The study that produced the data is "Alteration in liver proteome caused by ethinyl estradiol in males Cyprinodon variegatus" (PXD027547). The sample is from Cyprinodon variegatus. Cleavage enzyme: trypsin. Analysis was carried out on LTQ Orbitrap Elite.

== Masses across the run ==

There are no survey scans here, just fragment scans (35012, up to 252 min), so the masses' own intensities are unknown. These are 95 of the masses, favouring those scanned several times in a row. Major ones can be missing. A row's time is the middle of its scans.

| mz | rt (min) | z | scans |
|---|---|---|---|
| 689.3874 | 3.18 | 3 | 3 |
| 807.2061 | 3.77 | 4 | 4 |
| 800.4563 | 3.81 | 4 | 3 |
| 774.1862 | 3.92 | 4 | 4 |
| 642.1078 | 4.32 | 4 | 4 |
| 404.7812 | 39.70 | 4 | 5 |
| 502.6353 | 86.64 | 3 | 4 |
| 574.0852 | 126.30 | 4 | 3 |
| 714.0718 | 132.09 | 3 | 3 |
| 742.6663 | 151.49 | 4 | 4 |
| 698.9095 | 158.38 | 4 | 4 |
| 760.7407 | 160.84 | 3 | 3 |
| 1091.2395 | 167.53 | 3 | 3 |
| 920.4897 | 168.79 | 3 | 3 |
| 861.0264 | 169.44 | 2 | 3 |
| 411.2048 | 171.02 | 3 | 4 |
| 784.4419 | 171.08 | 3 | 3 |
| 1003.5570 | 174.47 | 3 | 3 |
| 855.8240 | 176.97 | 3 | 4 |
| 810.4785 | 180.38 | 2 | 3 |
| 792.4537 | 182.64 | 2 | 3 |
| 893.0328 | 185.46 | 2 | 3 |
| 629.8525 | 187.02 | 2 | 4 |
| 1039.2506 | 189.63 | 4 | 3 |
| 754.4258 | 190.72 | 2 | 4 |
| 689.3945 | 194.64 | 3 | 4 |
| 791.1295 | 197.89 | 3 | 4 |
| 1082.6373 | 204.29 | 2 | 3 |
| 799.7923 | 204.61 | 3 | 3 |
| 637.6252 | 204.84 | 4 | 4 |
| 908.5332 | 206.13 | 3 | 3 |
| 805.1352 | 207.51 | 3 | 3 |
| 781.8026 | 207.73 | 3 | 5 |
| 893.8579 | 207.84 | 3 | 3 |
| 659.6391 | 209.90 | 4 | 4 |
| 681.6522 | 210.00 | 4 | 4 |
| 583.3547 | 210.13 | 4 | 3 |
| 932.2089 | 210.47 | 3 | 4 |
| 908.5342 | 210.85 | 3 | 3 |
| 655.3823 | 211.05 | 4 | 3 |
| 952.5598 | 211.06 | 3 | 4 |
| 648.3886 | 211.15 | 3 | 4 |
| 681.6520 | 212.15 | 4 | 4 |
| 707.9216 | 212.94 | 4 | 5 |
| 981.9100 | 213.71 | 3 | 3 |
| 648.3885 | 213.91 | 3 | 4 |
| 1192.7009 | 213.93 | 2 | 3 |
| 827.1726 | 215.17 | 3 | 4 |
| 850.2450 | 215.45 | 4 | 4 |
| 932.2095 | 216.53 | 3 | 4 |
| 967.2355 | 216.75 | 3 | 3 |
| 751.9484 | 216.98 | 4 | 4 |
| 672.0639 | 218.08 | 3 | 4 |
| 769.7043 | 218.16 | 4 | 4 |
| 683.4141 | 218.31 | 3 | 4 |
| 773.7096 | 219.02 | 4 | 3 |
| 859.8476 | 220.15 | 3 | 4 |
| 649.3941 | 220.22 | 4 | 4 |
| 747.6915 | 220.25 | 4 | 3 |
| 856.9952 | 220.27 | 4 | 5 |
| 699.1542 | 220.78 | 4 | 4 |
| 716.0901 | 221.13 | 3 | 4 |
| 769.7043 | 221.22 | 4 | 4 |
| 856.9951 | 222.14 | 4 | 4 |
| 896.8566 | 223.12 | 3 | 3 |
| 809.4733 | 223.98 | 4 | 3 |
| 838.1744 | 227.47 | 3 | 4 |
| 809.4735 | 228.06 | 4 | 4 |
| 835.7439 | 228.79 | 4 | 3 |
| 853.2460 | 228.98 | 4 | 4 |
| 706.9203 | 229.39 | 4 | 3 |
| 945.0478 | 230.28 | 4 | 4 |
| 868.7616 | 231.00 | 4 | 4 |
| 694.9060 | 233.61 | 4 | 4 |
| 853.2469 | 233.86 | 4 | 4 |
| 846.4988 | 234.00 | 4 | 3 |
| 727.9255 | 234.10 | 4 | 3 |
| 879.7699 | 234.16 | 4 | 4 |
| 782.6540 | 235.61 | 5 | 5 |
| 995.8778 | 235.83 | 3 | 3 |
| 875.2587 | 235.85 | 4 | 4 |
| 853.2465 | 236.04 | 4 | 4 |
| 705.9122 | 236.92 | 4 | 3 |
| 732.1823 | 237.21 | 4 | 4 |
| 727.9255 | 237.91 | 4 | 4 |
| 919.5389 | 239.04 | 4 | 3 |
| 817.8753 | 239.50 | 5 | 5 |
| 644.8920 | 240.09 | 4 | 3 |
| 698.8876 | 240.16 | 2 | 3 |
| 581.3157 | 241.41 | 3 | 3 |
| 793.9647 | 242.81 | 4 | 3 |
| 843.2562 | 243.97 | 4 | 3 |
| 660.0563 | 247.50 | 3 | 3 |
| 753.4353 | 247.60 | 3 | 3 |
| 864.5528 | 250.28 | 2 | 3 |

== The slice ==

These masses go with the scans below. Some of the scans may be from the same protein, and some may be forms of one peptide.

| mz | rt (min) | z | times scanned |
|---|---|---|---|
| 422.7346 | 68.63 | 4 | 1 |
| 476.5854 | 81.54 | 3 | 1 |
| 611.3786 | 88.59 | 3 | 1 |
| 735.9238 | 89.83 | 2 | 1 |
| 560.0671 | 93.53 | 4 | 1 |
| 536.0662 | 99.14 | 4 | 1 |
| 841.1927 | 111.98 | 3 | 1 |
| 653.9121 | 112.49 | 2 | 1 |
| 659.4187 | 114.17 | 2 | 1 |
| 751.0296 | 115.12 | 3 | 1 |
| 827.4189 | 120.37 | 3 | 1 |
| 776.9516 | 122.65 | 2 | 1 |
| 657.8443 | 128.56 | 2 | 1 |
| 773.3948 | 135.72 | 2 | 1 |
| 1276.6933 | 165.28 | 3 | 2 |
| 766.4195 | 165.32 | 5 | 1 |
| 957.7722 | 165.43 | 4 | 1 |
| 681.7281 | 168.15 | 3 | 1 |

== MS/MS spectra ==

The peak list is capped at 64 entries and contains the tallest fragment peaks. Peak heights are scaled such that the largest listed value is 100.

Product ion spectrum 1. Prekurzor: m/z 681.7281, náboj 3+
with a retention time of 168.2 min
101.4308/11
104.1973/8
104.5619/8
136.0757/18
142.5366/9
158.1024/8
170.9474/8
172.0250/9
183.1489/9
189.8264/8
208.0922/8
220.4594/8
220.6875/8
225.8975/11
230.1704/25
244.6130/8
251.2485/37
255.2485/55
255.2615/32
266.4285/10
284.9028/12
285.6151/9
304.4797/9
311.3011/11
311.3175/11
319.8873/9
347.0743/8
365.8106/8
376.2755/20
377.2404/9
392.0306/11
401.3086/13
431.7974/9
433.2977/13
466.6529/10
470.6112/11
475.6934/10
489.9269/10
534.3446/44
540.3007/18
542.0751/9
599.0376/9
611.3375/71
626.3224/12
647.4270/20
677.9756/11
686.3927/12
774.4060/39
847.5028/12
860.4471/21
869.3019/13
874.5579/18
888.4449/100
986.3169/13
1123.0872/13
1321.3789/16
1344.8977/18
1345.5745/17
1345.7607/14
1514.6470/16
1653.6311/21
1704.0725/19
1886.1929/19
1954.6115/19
Interpreted peaks: 376.2755 (y1+ +K(+229.16)) | 433.2977 (y2+ +G) | 534.3446 (y3+ +T) | 647.4270 (y4+ +L) | 874.5579 (y7+ +GGL) | 377.2404 (b1+ +(+229.16)-F) | 540.3007 (b2+ +Y) | 611.3375 (b3+ +A) | 774.4060 (b4+ +Y) | 888.4449 (b5+ +N) | 860.4471 (a5+) | 136.0757 (Y immonium) | 230.1704 (intact tag)
Candidate: (+229.16)-FYAYNPLAGGLLTGK(+229.16) (0.99)
Protein: Aldo-keto reductase family 7, member A3 (aflatoxin aldehyde reductase) (A0A3Q2GI98)

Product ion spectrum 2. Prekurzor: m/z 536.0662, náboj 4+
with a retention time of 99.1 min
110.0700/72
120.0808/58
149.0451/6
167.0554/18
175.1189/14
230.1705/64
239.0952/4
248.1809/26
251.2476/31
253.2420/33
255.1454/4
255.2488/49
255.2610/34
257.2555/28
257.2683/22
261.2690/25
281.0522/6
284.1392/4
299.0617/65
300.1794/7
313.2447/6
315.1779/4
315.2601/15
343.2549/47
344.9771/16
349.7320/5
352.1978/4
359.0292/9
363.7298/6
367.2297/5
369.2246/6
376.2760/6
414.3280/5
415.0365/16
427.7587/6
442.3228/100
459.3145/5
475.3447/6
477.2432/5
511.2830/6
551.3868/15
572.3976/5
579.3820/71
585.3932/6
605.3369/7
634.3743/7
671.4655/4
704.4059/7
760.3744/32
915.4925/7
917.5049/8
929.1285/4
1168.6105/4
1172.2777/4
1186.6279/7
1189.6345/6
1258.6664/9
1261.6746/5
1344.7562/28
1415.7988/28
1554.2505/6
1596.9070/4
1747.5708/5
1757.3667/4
Interpreted peaks: 175.1189 (y1+ +R) | 477.2432 (y4+ +SSQ) | 760.3744 (y6+ +PW) | 1344.7562 (y10+) | 1415.7988 (y11+ +A) | 343.2549 (b1+ +(+229.16)-I) | 442.3228 (b2+ +V) | 579.3820 (b3+ +H) | 363.7298 (b4++ +F) | 427.7587 (b6++ +AG) | 315.2601 (a1+) | 414.3280 (a2+) | 551.3868 (a3+) | 284.1392 (internal PW) | 585.3932 (internal GAVK(+229.16)) | 110.0700 (H immonium) | 120.0808 (F immonium) | 230.1705 (intact tag)
Candidate: (+229.16)-IVHFAGAVK(+229.16)PWSSQR (0.99)
Protein: glycogenin glucosyltransferase (A0A3Q2D9U7)

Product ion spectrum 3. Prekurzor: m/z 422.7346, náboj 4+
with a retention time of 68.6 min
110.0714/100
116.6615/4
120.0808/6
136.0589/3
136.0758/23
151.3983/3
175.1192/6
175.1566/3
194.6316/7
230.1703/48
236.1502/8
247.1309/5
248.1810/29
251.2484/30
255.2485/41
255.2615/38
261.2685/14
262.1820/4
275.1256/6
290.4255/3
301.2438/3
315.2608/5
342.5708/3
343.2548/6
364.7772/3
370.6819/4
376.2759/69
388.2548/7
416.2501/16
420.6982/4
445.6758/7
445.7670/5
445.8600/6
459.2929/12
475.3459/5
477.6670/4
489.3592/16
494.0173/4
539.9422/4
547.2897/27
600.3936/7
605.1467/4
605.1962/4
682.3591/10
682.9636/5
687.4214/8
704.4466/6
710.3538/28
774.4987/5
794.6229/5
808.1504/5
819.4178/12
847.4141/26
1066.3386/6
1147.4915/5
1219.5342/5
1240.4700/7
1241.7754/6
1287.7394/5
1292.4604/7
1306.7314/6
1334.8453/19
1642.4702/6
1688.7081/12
Interpreted peaks: 376.2759 (y1+ +K(+229.16)) | 489.3592 (y2+ +L) | 704.4466 (y4+ +SQ) | 416.2501 (b1+ +(+229.16)-W) | 547.2897 (b2+ +M) | 710.3538 (b3+ +Y) | 847.4141 (b4+ +H) | 600.3936 (y3-NH3+) | 687.4214 (y4-NH3+) | 388.2548 (a1+) | 682.3591 (a3+) | 819.4178 (a4+) | 247.1309 (internal HH-CO) | 275.1256 (internal HH) | 110.0714 (H immonium) | 136.0758 (Y immonium) | 230.1703 (intact tag)
Candidate: (+229.16)-WMYHHSQLK(+229.16) (0.99)
Protein: Aldo-keto reductase family 7, member A3 (aflatoxin aldehyde reductase) (A0A3Q2GI98)

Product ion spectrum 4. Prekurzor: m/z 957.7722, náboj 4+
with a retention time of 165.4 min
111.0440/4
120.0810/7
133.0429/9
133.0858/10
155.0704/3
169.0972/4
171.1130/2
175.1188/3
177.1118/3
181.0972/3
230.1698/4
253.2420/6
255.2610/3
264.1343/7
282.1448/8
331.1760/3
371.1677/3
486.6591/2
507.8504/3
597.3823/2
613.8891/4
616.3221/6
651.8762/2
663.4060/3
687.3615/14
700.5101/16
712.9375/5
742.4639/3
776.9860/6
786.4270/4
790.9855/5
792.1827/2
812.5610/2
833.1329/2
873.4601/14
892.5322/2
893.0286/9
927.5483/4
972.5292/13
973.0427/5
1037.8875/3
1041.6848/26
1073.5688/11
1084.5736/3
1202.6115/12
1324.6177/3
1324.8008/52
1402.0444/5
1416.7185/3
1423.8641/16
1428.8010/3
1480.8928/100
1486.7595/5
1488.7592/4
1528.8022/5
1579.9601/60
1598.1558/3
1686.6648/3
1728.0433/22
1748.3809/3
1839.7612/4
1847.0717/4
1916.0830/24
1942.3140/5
Interpreted peaks: 175.1188 (y1+ +R) | 616.3221 (y5+) | 687.3615 (y6+ +A) | 786.4270 (y7+ +V) | 873.4601 (y8+ +S) | 972.5292 (y9+ +V) | 1073.5688 (y10+ +T) | 1202.6115 (y11+ +E) | 1486.7595 (y14+ +ANV) | 700.5101 (b2+ +(+229.16)-LK(+229.16)) | 1041.6848 (b5+ +PPF) | 1324.8008 (b8+ +PAD) | 1423.8641 (b9+ +V) | 1480.8928 (b10+ +G) | 1579.9601 (b11+ +V) | 892.5322 (b13++ +FG) | 169.0972 (internal PA) | 171.1130 (internal VA) | 120.0810 (F immonium) | 133.0429 (C(cam) immonium) | 230.1698 (intact tag)
Candidate: (+229.16)-LK(+229.16)PPFPADVGVFGC(+57.02)PTTVANVETVSVAPAIC(+57.02)R (0.99)
Protein: NADH dehydrogenase [ubiquinone] flavoprotein 1, mitochondrial (NDUFV1, A0A3Q2DAU1)

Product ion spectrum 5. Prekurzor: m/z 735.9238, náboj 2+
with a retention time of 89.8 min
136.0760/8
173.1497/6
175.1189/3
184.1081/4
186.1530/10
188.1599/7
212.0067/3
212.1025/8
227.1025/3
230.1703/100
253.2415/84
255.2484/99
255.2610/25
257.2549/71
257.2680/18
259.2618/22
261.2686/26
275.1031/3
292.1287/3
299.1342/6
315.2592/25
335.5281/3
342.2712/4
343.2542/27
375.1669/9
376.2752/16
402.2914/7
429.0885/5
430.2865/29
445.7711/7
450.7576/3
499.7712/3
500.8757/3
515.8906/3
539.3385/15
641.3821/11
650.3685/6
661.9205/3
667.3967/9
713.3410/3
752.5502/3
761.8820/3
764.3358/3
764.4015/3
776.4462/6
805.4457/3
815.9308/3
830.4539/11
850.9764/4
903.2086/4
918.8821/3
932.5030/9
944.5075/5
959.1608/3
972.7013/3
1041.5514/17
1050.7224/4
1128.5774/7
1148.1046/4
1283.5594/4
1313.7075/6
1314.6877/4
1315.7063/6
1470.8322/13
Interpreted peaks: 376.2752 (y1+ +K(+229.16)) | 539.3385 (y2+ +Y) | 667.3967 (y3+ +Q) | 830.4539 (y4+ +Y) | 944.5075 (y5+ +N) | 1041.5514 (y6+ +P) | 1128.5774 (y7+ +S) | 343.2542 (b1+ +(+229.16)-L) | 430.2865 (b2+ +S) | 641.3821 (b4+ +PN) | 932.5030 (b6+ +YQ) | 650.3685 (y3-NH3+) | 315.2592 (a1+) | 402.2914 (a2+) | 1470.8322 (precursor+) | 299.1342 (internal SPN) | 375.1669 (internal PNY) | 136.0760 (Y immonium) | 230.1703 (intact tag)
Candidate: (+229.16)-LSPNYQYK(+229.16) (0.99)
Protein: Cytochrome c oxidase subunit NDUFA4 (A0A3Q2DK13)

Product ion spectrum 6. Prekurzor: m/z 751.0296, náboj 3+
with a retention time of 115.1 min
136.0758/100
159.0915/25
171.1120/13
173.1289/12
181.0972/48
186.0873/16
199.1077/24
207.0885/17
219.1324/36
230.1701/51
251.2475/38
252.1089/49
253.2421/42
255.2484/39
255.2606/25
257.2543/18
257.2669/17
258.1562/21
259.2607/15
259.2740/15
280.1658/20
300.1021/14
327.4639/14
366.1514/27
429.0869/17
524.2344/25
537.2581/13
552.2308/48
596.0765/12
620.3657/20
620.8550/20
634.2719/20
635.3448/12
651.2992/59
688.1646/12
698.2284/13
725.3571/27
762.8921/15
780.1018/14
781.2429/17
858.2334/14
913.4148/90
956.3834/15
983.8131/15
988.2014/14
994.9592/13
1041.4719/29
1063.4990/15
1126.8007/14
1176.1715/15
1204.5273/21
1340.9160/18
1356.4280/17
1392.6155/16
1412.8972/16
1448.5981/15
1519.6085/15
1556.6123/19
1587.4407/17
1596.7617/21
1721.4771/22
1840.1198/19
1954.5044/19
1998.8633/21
Interpreted peaks: 725.3571 (y6+) | 913.4148 (y8+ +GM) | 1041.4719 (y9+ +Q) | 252.1089 (b2+ +HN) | 366.1514 (b3+ +N) | 552.2308 (b4+ +W) | 651.2992 (b5+ +V) | 258.1562 (y2-H2O+) | 634.2719 (b5-NH3+) | 524.2344 (a4+) | 136.0758 (Y immonium) | 159.0915 (W immonium)
Candidate: HNNWVVPTVYQGMYNATTR (0.90)
Protein: Aldo-keto reductase family 7, member A3 (aflatoxin aldehyde reductase) (A0A3Q2GI98)

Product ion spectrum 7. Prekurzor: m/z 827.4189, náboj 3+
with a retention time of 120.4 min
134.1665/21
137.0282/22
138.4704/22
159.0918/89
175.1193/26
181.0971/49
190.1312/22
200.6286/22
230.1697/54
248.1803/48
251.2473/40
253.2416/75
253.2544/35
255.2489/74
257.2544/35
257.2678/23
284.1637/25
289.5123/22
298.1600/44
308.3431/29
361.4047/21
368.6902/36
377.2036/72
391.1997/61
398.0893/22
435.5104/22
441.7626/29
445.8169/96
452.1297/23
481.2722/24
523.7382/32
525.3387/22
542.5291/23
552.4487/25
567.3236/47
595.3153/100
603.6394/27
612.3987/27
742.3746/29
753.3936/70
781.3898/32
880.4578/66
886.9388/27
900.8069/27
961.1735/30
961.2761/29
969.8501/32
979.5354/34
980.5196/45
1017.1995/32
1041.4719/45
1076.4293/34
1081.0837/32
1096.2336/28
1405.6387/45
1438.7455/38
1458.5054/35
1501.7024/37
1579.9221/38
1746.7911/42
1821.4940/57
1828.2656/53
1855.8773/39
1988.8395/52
Compared with scan 6, the neutral mass is about 229.17 Da heavier. Shared peaks include that scan's y9+. Shifted by that mass: that scan's b2+ to 481.2722, b3+ to 595.3153, b4+ to 781.3898, b5+ to 880.4578.
Interpreted peaks: 175.1193 (y1+ +R) | 1041.4719 (y9+) | 1501.7024 (y13+) | 481.2722 (b2+ +(+229.16)-HN) | 595.3153 (b3+ +N) | 298.1600 (b3++) | 781.3898 (b4+ +W) | 391.1997 (b4++) | 880.4578 (b5+ +V) | 979.5354 (b6+ +V) | 567.3236 (a3+) | 753.3936 (a4+) | 159.0918 (W immonium) | 230.1697 (intact tag)
Candidate: (+229.16)-HNNWVVPTVYQGMYNATTR (0.90)
Protein: Aldo-keto reductase family 7, member A3 (aflatoxin aldehyde reductase) (A0A3Q2GI98)

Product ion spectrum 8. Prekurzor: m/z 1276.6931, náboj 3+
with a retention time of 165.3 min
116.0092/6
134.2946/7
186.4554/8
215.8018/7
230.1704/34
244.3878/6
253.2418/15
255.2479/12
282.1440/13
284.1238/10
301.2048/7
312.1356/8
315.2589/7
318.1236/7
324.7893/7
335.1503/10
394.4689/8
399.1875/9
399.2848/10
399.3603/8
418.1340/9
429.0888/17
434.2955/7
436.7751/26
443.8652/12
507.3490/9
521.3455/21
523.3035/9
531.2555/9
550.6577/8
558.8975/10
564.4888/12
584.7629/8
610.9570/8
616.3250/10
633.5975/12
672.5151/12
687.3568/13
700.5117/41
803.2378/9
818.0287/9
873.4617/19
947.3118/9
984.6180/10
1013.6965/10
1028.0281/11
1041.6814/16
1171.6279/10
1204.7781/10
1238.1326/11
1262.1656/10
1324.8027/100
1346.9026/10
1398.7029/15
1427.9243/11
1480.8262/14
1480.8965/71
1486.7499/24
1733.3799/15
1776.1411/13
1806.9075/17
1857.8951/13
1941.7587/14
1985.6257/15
The same neutral mass as scan 4, in a different charge state and at about the same time. Recurring here: scan 4's b2+, b5+, b8+, b10+, y5+, y6+, y8+ and y14+.
Interpreted peaks: 335.1503 (y2+ +C(+57.02)R) | 616.3250 (y5+ +PAI) | 687.3568 (y6+ +A) | 873.4617 (y8+ +SV) | 1486.7499 (y14+) | 700.5117 (b2+ +(+229.16)-LK(+229.16)) | 399.2848 (b3++ +P) | 1041.6814 (b5+ +PF) | 521.3455 (b5++) | 1324.8027 (b8+ +PAD) | 1480.8965 (b10+ +VG) | 318.1236 (y2-NH3+) | 1398.7029 (y13-NH3+) | 315.2589 (a1+) | 672.5151 (a2+) | 1013.6965 (a5+) | 284.1238 (internal PAD) | 230.1704 (intact tag)
Candidate: (+229.16)-LK(+229.16)PPFPADVGVFGC(+57.02)PTTVANVETVSVAPAIC(+57.02)R (0.90)
Protein: NADH dehydrogenase [ubiquinone] flavoprotein 1, mitochondrial (NDUFV1, A0A3Q2DAU1)

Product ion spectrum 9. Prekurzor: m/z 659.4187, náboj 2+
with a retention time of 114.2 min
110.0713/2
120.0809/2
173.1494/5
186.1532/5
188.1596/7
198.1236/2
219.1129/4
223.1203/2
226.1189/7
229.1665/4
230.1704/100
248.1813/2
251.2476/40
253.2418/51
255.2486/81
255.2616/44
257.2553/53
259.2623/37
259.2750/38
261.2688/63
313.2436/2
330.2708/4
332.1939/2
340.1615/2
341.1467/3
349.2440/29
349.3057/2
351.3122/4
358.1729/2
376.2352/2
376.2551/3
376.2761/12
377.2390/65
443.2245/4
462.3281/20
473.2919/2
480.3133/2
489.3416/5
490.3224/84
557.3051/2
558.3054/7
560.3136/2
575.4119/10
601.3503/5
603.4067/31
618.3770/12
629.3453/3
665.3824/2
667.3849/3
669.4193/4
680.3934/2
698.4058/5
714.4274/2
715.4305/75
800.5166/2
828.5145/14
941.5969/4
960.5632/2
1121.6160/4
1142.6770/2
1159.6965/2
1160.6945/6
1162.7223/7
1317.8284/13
Interpreted peaks: 376.2761 (y1+ +K(+229.16)) | 618.3770 (y3+ +QN) | 715.4305 (y4+ +P) | 941.5969 (y6+ +LL) | 377.2390 (b1+ +(+229.16)-F) | 490.3224 (b2+ +L) | 603.4067 (b3+ +L) | 828.5145 (b5+ +PQ) | 473.2919 (y2-NH3+) | 601.3503 (y3-NH3+) | 698.4058 (y4-NH3+) | 349.2440 (a1+) | 462.3281 (a2+) | 575.4119 (a3+) | 1317.8284 (precursor+) | 340.1615 (internal PQN) | 120.0809 (F immonium) | 230.1704 (intact tag)
Candidate: (+229.16)-FLLPQNK(+229.16) (0.99)
Protein: glycogenin glucosyltransferase (A0A3Q2D9U7)

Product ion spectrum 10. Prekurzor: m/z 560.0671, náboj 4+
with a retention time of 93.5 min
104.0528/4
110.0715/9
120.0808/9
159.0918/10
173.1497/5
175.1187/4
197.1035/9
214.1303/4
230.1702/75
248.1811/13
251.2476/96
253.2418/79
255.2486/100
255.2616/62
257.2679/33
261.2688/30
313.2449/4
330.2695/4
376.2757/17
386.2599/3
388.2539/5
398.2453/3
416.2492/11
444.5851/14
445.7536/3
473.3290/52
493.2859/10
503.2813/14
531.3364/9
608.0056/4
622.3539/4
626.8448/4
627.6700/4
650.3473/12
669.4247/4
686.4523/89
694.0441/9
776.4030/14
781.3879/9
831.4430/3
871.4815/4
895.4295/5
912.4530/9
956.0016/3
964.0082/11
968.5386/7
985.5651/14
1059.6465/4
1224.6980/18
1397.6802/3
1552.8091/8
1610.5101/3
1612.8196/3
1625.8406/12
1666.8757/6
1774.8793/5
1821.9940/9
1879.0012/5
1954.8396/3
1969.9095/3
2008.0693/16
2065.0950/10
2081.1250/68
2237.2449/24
Interpreted peaks: 376.2757 (y1+ +K(+229.16)) | 473.3290 (y2+ +P) | 686.4523 (y4+ +GR) | 985.5651 (y7+ +PSD) | 493.2859 (y7++) | 1821.9940 (y12+) | 608.0056 (y12+++) | 416.2492 (b1+ +(+229.16)-W) | 503.2813 (b2+ +S) | 650.3473 (b3+ +F) | 781.3879 (b4+ +M) | 895.4295 (b5+ +N) | 626.8448 (b6++ +K(+229.16)) | 776.4030 (b9++ +PSD) | 669.4247 (y4-NH3+) | 871.4815 (y6-NH3+) | 968.5386 (y7-NH3+) | 388.2539 (a1+) | 622.3539 (a3+) | 2237.2449 (precursor+) | 104.0528 (M immonium) | 120.0808 (F immonium) | 159.0918 (W immonium) | 230.1702 (intact tag)
Candidate: (+229.16)-WSFMNK(+229.16)PSDGRPK(+229.16) (0.99)
Protein: NADH dehydrogenase [ubiquinone] flavoprotein 1, mitochondrial (NDUFV1, A0A3Q2DAU1)

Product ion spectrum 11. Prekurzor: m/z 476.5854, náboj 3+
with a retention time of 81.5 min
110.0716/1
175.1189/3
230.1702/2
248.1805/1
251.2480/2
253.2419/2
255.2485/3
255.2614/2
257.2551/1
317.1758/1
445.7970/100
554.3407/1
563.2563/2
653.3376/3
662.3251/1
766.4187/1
Interpreted peaks: 175.1189 (y1+ +R) | 563.2563 (y4+ +SWD) | 662.3251 (y5+ +V) | 554.3407 (b5+) | 766.4187 (b7+ +PD)
Candidate: LGLRNPDVSWDR (0.90)
Protein: Cytochrome c oxidase subunit NDUFA4 (A0A3Q2DK13)

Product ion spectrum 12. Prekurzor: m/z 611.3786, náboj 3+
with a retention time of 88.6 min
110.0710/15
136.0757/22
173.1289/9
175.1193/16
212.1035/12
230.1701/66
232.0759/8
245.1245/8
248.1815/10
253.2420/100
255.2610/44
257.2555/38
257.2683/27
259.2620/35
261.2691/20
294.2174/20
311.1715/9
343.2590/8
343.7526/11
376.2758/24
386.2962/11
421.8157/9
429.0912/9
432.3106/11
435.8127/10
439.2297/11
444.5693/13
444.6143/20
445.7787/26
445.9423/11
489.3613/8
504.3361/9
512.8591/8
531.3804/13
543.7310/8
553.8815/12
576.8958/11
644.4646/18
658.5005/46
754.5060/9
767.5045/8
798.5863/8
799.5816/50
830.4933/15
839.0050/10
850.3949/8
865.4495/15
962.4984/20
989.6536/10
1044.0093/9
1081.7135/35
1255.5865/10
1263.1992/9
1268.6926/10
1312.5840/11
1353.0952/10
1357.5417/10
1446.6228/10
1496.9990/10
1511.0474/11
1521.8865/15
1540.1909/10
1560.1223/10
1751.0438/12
Interpreted peaks: 175.1193 (y1+ +R) | 865.4495 (y7+) | 962.4984 (y8+ +P) | 294.2174 (b1++ +(+229.16)-K(+229.16)) | 343.7526 (b2++ +V) | 799.5816 (b3+ +L) | 435.8127 (b4++ +A) | 1081.7135 (b6+ +PN) | 245.1245 (y2-NH3+) | 658.5005 (a2+) | 311.1715 (internal PNV) | 439.2297 (internal PNVQ) | 136.0757 (Y immonium) | 230.1701 (intact tag)
Candidate: (+229.16)-K(+229.16)VLAPNVQVYSR (0.90)
Protein: Beta-2-microglobulin (A0A3Q2DPK5)

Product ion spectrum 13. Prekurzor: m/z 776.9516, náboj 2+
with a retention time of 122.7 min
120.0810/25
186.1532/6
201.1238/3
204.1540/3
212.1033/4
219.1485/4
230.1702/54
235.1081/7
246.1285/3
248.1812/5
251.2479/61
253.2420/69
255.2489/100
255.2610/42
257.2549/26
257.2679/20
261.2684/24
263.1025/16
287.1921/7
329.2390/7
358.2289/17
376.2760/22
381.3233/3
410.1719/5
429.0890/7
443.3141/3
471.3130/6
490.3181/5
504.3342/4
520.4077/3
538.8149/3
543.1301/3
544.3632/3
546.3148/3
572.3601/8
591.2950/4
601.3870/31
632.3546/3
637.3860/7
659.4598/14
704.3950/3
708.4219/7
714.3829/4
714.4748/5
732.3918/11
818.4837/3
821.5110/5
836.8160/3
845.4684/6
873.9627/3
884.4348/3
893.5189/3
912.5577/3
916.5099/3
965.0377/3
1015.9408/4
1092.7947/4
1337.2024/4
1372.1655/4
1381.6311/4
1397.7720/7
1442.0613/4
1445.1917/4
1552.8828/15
Interpreted peaks: 376.2760 (y1+ +K(+229.16)) | 490.3181 (y2+ +N) | 637.3860 (y3+ +F) | 708.4219 (y4+ +A) | 821.5110 (y5+ +L) | 287.1921 (b1+ +(+229.16)-G) | 358.2289 (b2+ +A) | 471.3130 (b3+ +L) | 572.3601 (b4+ +T) | 732.3918 (b5+ +C(+57.02)) | 845.4684 (b6+ +L) | 916.5099 (b7+ +A) | 714.3829 (b5-H2O+) | 443.3141 (a3+) | 544.3632 (a4+) | 704.3950 (a5+) | 1552.8828 (precursor+) | 120.0810 (F immonium) | 230.1702 (intact tag)
Candidate: (+229.16)-GALTC(+57.02)LAFNK(+229.16) (0.99)
Protein: Angio-associated migratory cell protein (A0A3Q2CBC5)

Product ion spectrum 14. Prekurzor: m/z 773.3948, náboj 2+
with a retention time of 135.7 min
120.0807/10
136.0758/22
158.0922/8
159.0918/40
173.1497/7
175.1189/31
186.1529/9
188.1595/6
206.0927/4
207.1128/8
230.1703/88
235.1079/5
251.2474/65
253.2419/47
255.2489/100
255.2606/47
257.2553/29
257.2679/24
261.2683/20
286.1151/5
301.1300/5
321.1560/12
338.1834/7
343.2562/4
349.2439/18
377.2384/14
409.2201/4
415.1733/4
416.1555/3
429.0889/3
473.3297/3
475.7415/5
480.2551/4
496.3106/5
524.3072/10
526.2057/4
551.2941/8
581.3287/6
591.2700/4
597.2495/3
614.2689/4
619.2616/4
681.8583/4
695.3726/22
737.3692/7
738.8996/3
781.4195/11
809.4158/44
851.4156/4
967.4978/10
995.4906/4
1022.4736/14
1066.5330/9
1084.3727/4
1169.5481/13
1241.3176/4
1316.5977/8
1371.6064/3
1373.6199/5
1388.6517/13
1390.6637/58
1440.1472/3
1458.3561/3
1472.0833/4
Interpreted peaks: 175.1189 (y1+ +R) | 338.1834 (y2+ +Y) | 409.2201 (y3+ +A) | 480.2551 (y4+ +A) | 551.2941 (y5+ +A) | 737.3692 (y6+ +W) | 851.4156 (y7+ +N) | 1022.4736 (y9+ +GN) | 1169.5481 (y10+ +F) | 377.2384 (b1+ +(+229.16)-F) | 524.3072 (b2+ +F) | 581.3287 (b3+ +G) | 695.3726 (b4+ +N) | 809.4158 (b5+ +N) | 995.4906 (b6+ +W) | 1066.5330 (b7+ +A) | 158.0922 (y1-NH3+) | 321.1560 (y2-NH3+) | 349.2439 (a1+) | 496.3106 (a2+) | 781.4195 (a5+) | 967.4978 (a6+) | 286.1151 (internal GNN) | 415.1733 (internal NNW) | 120.0807 (F immonium) | 136.0758 (Y immonium) | 159.0918 (W immonium) | 230.1703 (intact tag)
Candidate: (+229.16)-FFGNNWAAAYR (0.99)
Protein: Aldo-keto reductase family 7, member A3 (aflatoxin aldehyde reductase) (A0A3Q2GI98)

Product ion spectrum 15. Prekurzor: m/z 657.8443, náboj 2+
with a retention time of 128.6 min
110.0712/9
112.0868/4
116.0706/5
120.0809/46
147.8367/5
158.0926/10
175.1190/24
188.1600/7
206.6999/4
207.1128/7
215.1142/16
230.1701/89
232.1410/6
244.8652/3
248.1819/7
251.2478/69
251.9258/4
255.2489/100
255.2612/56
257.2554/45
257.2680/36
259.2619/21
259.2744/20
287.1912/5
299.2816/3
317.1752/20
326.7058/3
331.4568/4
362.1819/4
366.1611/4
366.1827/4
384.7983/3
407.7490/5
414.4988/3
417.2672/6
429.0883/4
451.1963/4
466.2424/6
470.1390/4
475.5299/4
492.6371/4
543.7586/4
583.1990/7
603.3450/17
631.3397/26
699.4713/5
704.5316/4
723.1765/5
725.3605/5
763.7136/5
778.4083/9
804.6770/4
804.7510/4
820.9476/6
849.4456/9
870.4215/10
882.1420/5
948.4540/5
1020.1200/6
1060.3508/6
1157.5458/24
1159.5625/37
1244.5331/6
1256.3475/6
Interpreted peaks: 175.1190 (y1+ +R) | 232.1410 (y2+ +G) | 466.2424 (y4+ +SF) | 870.4215 (y7+ +WFA) | 287.1912 (b1+ +(+229.16)-G) | 631.3397 (b4+ +GTW) | 778.4083 (b5+ +F) | 849.4456 (b6+ +A) | 158.0926 (y1-NH3+) | 215.1142 (y2-NH3+) | 362.1819 (y3-NH3+) | 417.2672 (a3+) | 603.3450 (a4+) | 112.0868 (R-NH3 immonium) | 120.0809 (F immonium) | 230.1701 (intact tag)
Candidate: (+229.16)-GGTWFASFGR (0.99)
Protein: NADH dehydrogenase [ubiquinone] flavoprotein 1, mitochondrial (NDUFV1, A0A3Q2DAU1)

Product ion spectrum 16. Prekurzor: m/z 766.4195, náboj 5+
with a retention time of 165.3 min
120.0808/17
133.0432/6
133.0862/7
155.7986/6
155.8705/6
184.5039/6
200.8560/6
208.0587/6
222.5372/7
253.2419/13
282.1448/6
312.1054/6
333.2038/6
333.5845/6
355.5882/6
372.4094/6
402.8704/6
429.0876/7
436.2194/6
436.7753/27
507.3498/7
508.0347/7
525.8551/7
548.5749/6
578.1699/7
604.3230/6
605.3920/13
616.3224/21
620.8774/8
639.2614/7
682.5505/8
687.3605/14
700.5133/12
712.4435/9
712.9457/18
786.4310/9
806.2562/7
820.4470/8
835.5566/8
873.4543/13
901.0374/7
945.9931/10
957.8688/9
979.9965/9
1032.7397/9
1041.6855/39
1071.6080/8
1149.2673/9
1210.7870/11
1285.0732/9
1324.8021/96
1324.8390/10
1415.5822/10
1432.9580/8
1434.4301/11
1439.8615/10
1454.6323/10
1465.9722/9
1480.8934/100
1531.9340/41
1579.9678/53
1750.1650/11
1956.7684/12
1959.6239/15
The same neutral mass as scan 4, at another charge and at about the same time. Shared peaks include that scan's b5+, b8+, b10+, b11+, y5+, y6+, y7+ and y8+.
Interpreted peaks: 616.3224 (y5+) | 687.3605 (y6+ +A) | 786.4310 (y7+ +V) | 873.4543 (y8+ +S) | 700.5133 (b2+ +(+229.16)-LK(+229.16)) | 1041.6855 (b5+ +PPF) | 605.3920 (b7++ +PA) | 1324.8021 (b8+ +D) | 712.4435 (b9++ +V) | 1480.8934 (b10+ +G) | 1579.9678 (b11+ +V) | 120.0808 (F immonium) | 133.0432 (C(cam) immonium)
Candidate: (+229.16)-LK(+229.16)PPFPADVGVFGC(+57.02)PTTVANVETVSVAPAIC(+57.02)R (0.90)
Protein: NADH dehydrogenase [ubiquinone] flavoprotein 1, mitochondrial (NDUFV1, A0A3Q2DAU1)

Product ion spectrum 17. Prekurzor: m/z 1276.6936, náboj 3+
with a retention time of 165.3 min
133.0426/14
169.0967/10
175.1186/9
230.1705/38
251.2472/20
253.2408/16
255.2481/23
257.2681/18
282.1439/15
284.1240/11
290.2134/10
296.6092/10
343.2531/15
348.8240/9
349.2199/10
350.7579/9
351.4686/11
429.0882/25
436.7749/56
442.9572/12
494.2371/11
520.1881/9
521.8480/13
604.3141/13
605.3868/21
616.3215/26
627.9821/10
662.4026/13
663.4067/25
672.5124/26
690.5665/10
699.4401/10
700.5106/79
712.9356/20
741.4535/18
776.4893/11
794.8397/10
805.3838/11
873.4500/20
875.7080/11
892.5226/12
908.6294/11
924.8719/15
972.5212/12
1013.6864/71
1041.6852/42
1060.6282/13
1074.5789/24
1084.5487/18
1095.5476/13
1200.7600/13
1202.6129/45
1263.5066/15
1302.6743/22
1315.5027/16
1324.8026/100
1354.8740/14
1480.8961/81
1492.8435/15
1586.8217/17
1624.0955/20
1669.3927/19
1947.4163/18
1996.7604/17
The same neutral mass as scan 4, at another charge and at about the same time. Recurring here: that scan's b8+, b10+, b13++, y1+, y5+, y8+, y9+ and y11+.
Interpreted peaks: 175.1186 (y1+ +R) | 616.3215 (y5+) | 873.4500 (y8+ +SVA) | 972.5212 (y9+ +V) | 1202.6129 (y11+ +ET) | 343.2531 (b1+ +(+229.16)-L) | 700.5106 (b2+ +K(+229.16)) | 350.7579 (b2++) | 1041.6852 (b5+ +PPF) | 605.3868 (b7++ +PA) | 1324.8026 (b8+ +D) | 1480.8961 (b10+ +VG) | 892.5226 (b13++ +VFG) | 672.5124 (a2+) | 1013.6864 (a5+) | 284.1240 (internal PAD) | 699.4401 (internal K(+229.16)PPF) | 133.0426 (C(cam) immonium) | 230.1705 (intact tag)
Candidate: (+229.16)-LK(+229.16)PPFPADVGVFGC(+57.02)PTTVANVETVSVAPAIC(+57.02)R (0.90)
Protein: NADH dehydrogenase [ubiquinone] flavoprotein 1, mitochondrial (NDUFV1, A0A3Q2DAU1)

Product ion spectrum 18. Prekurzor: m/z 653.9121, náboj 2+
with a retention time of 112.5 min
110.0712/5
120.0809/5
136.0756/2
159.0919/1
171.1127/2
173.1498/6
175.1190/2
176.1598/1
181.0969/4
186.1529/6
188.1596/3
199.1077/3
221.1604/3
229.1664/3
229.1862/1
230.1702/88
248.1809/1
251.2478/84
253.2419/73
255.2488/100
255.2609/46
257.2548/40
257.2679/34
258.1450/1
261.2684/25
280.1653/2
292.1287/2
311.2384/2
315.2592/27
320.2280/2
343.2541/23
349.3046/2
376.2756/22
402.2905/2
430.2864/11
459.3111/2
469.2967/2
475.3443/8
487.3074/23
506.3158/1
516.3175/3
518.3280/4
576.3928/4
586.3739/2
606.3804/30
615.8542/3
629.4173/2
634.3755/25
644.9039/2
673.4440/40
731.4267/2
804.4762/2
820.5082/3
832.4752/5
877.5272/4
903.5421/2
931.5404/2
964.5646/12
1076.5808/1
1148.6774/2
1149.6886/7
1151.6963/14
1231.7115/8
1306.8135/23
Interpreted peaks: 376.2756 (y1+ +K(+229.16)) | 475.3443 (y2+ +V) | 576.3928 (y3+ +T) | 673.4440 (y4+ +P) | 820.5082 (y5+ +F) | 877.5272 (y6+ +G) | 964.5646 (y7+ +S) | 343.2541 (b1+ +(+229.16)-I) | 430.2864 (b2+ +S) | 487.3074 (b3+ +G) | 634.3755 (b4+ +F) | 731.4267 (b5+ +P) | 832.4752 (b6+ +T) | 931.5404 (b7+ +V) | 469.2967 (b3-H2O+) | 315.2592 (a1+) | 402.2905 (a2+) | 459.3111 (a3+) | 606.3804 (a4+) | 804.4762 (a6+) | 644.9039 (precursor-H2O++) | 1306.8135 (precursor+) | 292.1287 (internal SGF) | 120.0809 (F immonium) | 230.1702 (intact tag)
Candidate: (+229.16)-ISGFPTVK(+229.16) (0.99)
Protein: Protein disulfide isomerase family A, member 5 (A0A3Q2GQW5)

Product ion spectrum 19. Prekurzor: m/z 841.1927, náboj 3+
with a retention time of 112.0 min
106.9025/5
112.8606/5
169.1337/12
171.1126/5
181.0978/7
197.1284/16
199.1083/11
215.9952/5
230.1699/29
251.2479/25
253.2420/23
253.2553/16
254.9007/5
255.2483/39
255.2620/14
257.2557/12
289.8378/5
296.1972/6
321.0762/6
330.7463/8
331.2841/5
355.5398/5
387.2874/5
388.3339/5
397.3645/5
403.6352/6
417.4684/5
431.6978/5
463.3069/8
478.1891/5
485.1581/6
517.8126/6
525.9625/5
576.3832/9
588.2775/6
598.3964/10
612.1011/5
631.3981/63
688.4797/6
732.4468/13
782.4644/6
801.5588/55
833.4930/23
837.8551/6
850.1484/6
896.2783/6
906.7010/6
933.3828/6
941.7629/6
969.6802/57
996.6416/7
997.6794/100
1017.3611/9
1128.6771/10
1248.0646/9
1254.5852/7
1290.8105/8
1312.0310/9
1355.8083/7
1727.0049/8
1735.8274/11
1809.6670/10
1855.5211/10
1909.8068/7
Interpreted peaks: 463.3069 (y2+ +SK(+229.16)) | 631.3981 (y4+ +PA) | 732.4468 (y5+ +T) | 833.4930 (y6+ +T) | 1128.6771 (y9+ +PVV) | 688.4797 (b2+ +(+229.16)-TK(+229.16)) | 801.5588 (b3+ +L) | 997.6794 (b5+ +PV) | 598.3964 (b7++ +PT) | 969.6802 (a5+) | 296.1972 (internal PVV) | 230.1699 (intact tag)
Candidate: (+229.16)-TK(+229.16)LPVPTPTPVVTTPASK(+229.16) (0.99)
Protein: trypsin (A0A3Q2G8B8)

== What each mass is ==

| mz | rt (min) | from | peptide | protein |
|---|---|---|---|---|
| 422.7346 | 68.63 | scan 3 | (+229.16)-WMYHHSQLK(+229.16) | Aldo-keto reductase family 7, member A3 (aflatoxin aldehyde reductase) (A0A3Q2GI98) |
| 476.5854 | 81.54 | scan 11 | LGLRNPDVSWDR | Cytochrome c oxidase subunit NDUFA4 (A0A3Q2DK13) |
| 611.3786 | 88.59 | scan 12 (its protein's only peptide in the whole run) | (+229.16)-K(+229.16)VLAPNVQVYSR | Beta-2-microglobulin (A0A3Q2DPK5) (rests on one peptide) |
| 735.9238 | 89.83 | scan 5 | (+229.16)-LSPNYQYK(+229.16) | Cytochrome c oxidase subunit NDUFA4 (A0A3Q2DK13) |
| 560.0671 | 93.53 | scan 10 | (+229.16)-WSFMNK(+229.16)PSDGRPK(+229.16) | NDUFV1 |
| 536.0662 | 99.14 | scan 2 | (+229.16)-IVHFAGAVK(+229.16)PWSSQR | glycogenin glucosyltransferase (A0A3Q2D9U7) |
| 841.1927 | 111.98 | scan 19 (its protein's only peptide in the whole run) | (+229.16)-TK(+229.16)LPVPTPTPVVTTPASK(+229.16) | trypsin (A0A3Q2G8B8) (rests on one peptide) |
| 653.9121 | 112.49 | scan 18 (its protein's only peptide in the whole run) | (+229.16)-ISGFPTVK(+229.16) | Protein disulfide isomerase family A, member 5 (A0A3Q2GQW5) (rests on one peptide) |
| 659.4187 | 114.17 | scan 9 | (+229.16)-FLLPQNK(+229.16) | glycogenin glucosyltransferase (A0A3Q2D9U7) |
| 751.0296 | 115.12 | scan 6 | HNNWVVPTVYQGMYNATTR | Aldo-keto reductase family 7, member A3 (aflatoxin aldehyde reductase) (A0A3Q2GI98) |
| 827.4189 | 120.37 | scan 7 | (+229.16)-HNNWVVPTVYQGMYNATTR | Aldo-keto reductase family 7, member A3 (aflatoxin aldehyde reductase) (A0A3Q2GI98) |
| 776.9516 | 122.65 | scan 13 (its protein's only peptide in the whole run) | (+229.16)-GALTC(+57.02)LAFNK(+229.16) | Angio-associated migratory cell protein (A0A3Q2CBC5) (rests on one peptide) |
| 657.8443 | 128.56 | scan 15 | (+229.16)-GGTWFASFGR | NDUFV1 |
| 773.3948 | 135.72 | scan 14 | (+229.16)-FFGNNWAAAYR | Aldo-keto reductase family 7, member A3 (aflatoxin aldehyde reductase) (A0A3Q2GI98) |
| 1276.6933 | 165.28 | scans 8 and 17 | (+229.16)-LK(+229.16)PPFPADVGVFGC(+57.02)PTTVANVETVSVAPAIC(+57.02)R | NDUFV1 |
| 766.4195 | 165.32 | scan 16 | (+229.16)-LK(+229.16)PPFPADVGVFGC(+57.02)PTTVANVETVSVAPAIC(+57.02)R | NDUFV1 |
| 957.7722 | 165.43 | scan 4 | (+229.16)-LK(+229.16)PPFPADVGVFGC(+57.02)PTTVANVETVSVAPAIC(+57.02)R | NDUFV1 |
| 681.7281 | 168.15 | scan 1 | (+229.16)-FYAYNPLAGGLLTGK(+229.16) | Aldo-keto reductase family 7, member A3 (aflatoxin aldehyde reductase) (A0A3Q2GI98) |

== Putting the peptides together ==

- Scans 1, 3, 6, 7 and 14: 4 peptides of Aldo-keto reductase family 7, member A3 (aflatoxin aldehyde reductase) (A0A3Q2GI98). These scans cover residues 180-198, 215-229, 244-254 and 291-299 of its 352 residues.
- Scans 2 and 9: 2 peptides of glycogenin glucosyltransferase (A0A3Q2D9U7). These scans cover residues 211-225 and 460-466 of its 470 residues.
- Scans 4, 8, 10, 15, 16 and 17: 3 peptides of NADH dehydrogenase [ubiquinone] flavoprotein 1, mitochondrial (NDUFV1, A0A3Q2DAU1). These scans cover residues 121-133, 247-278 and 280-289 of its 485 residues.
- Scans 5 and 11: 2 peptides of Cytochrome c oxidase subunit NDUFA4 (A0A3Q2DK13). These scans cover residues 50-61 and 71-78 of its 96 residues.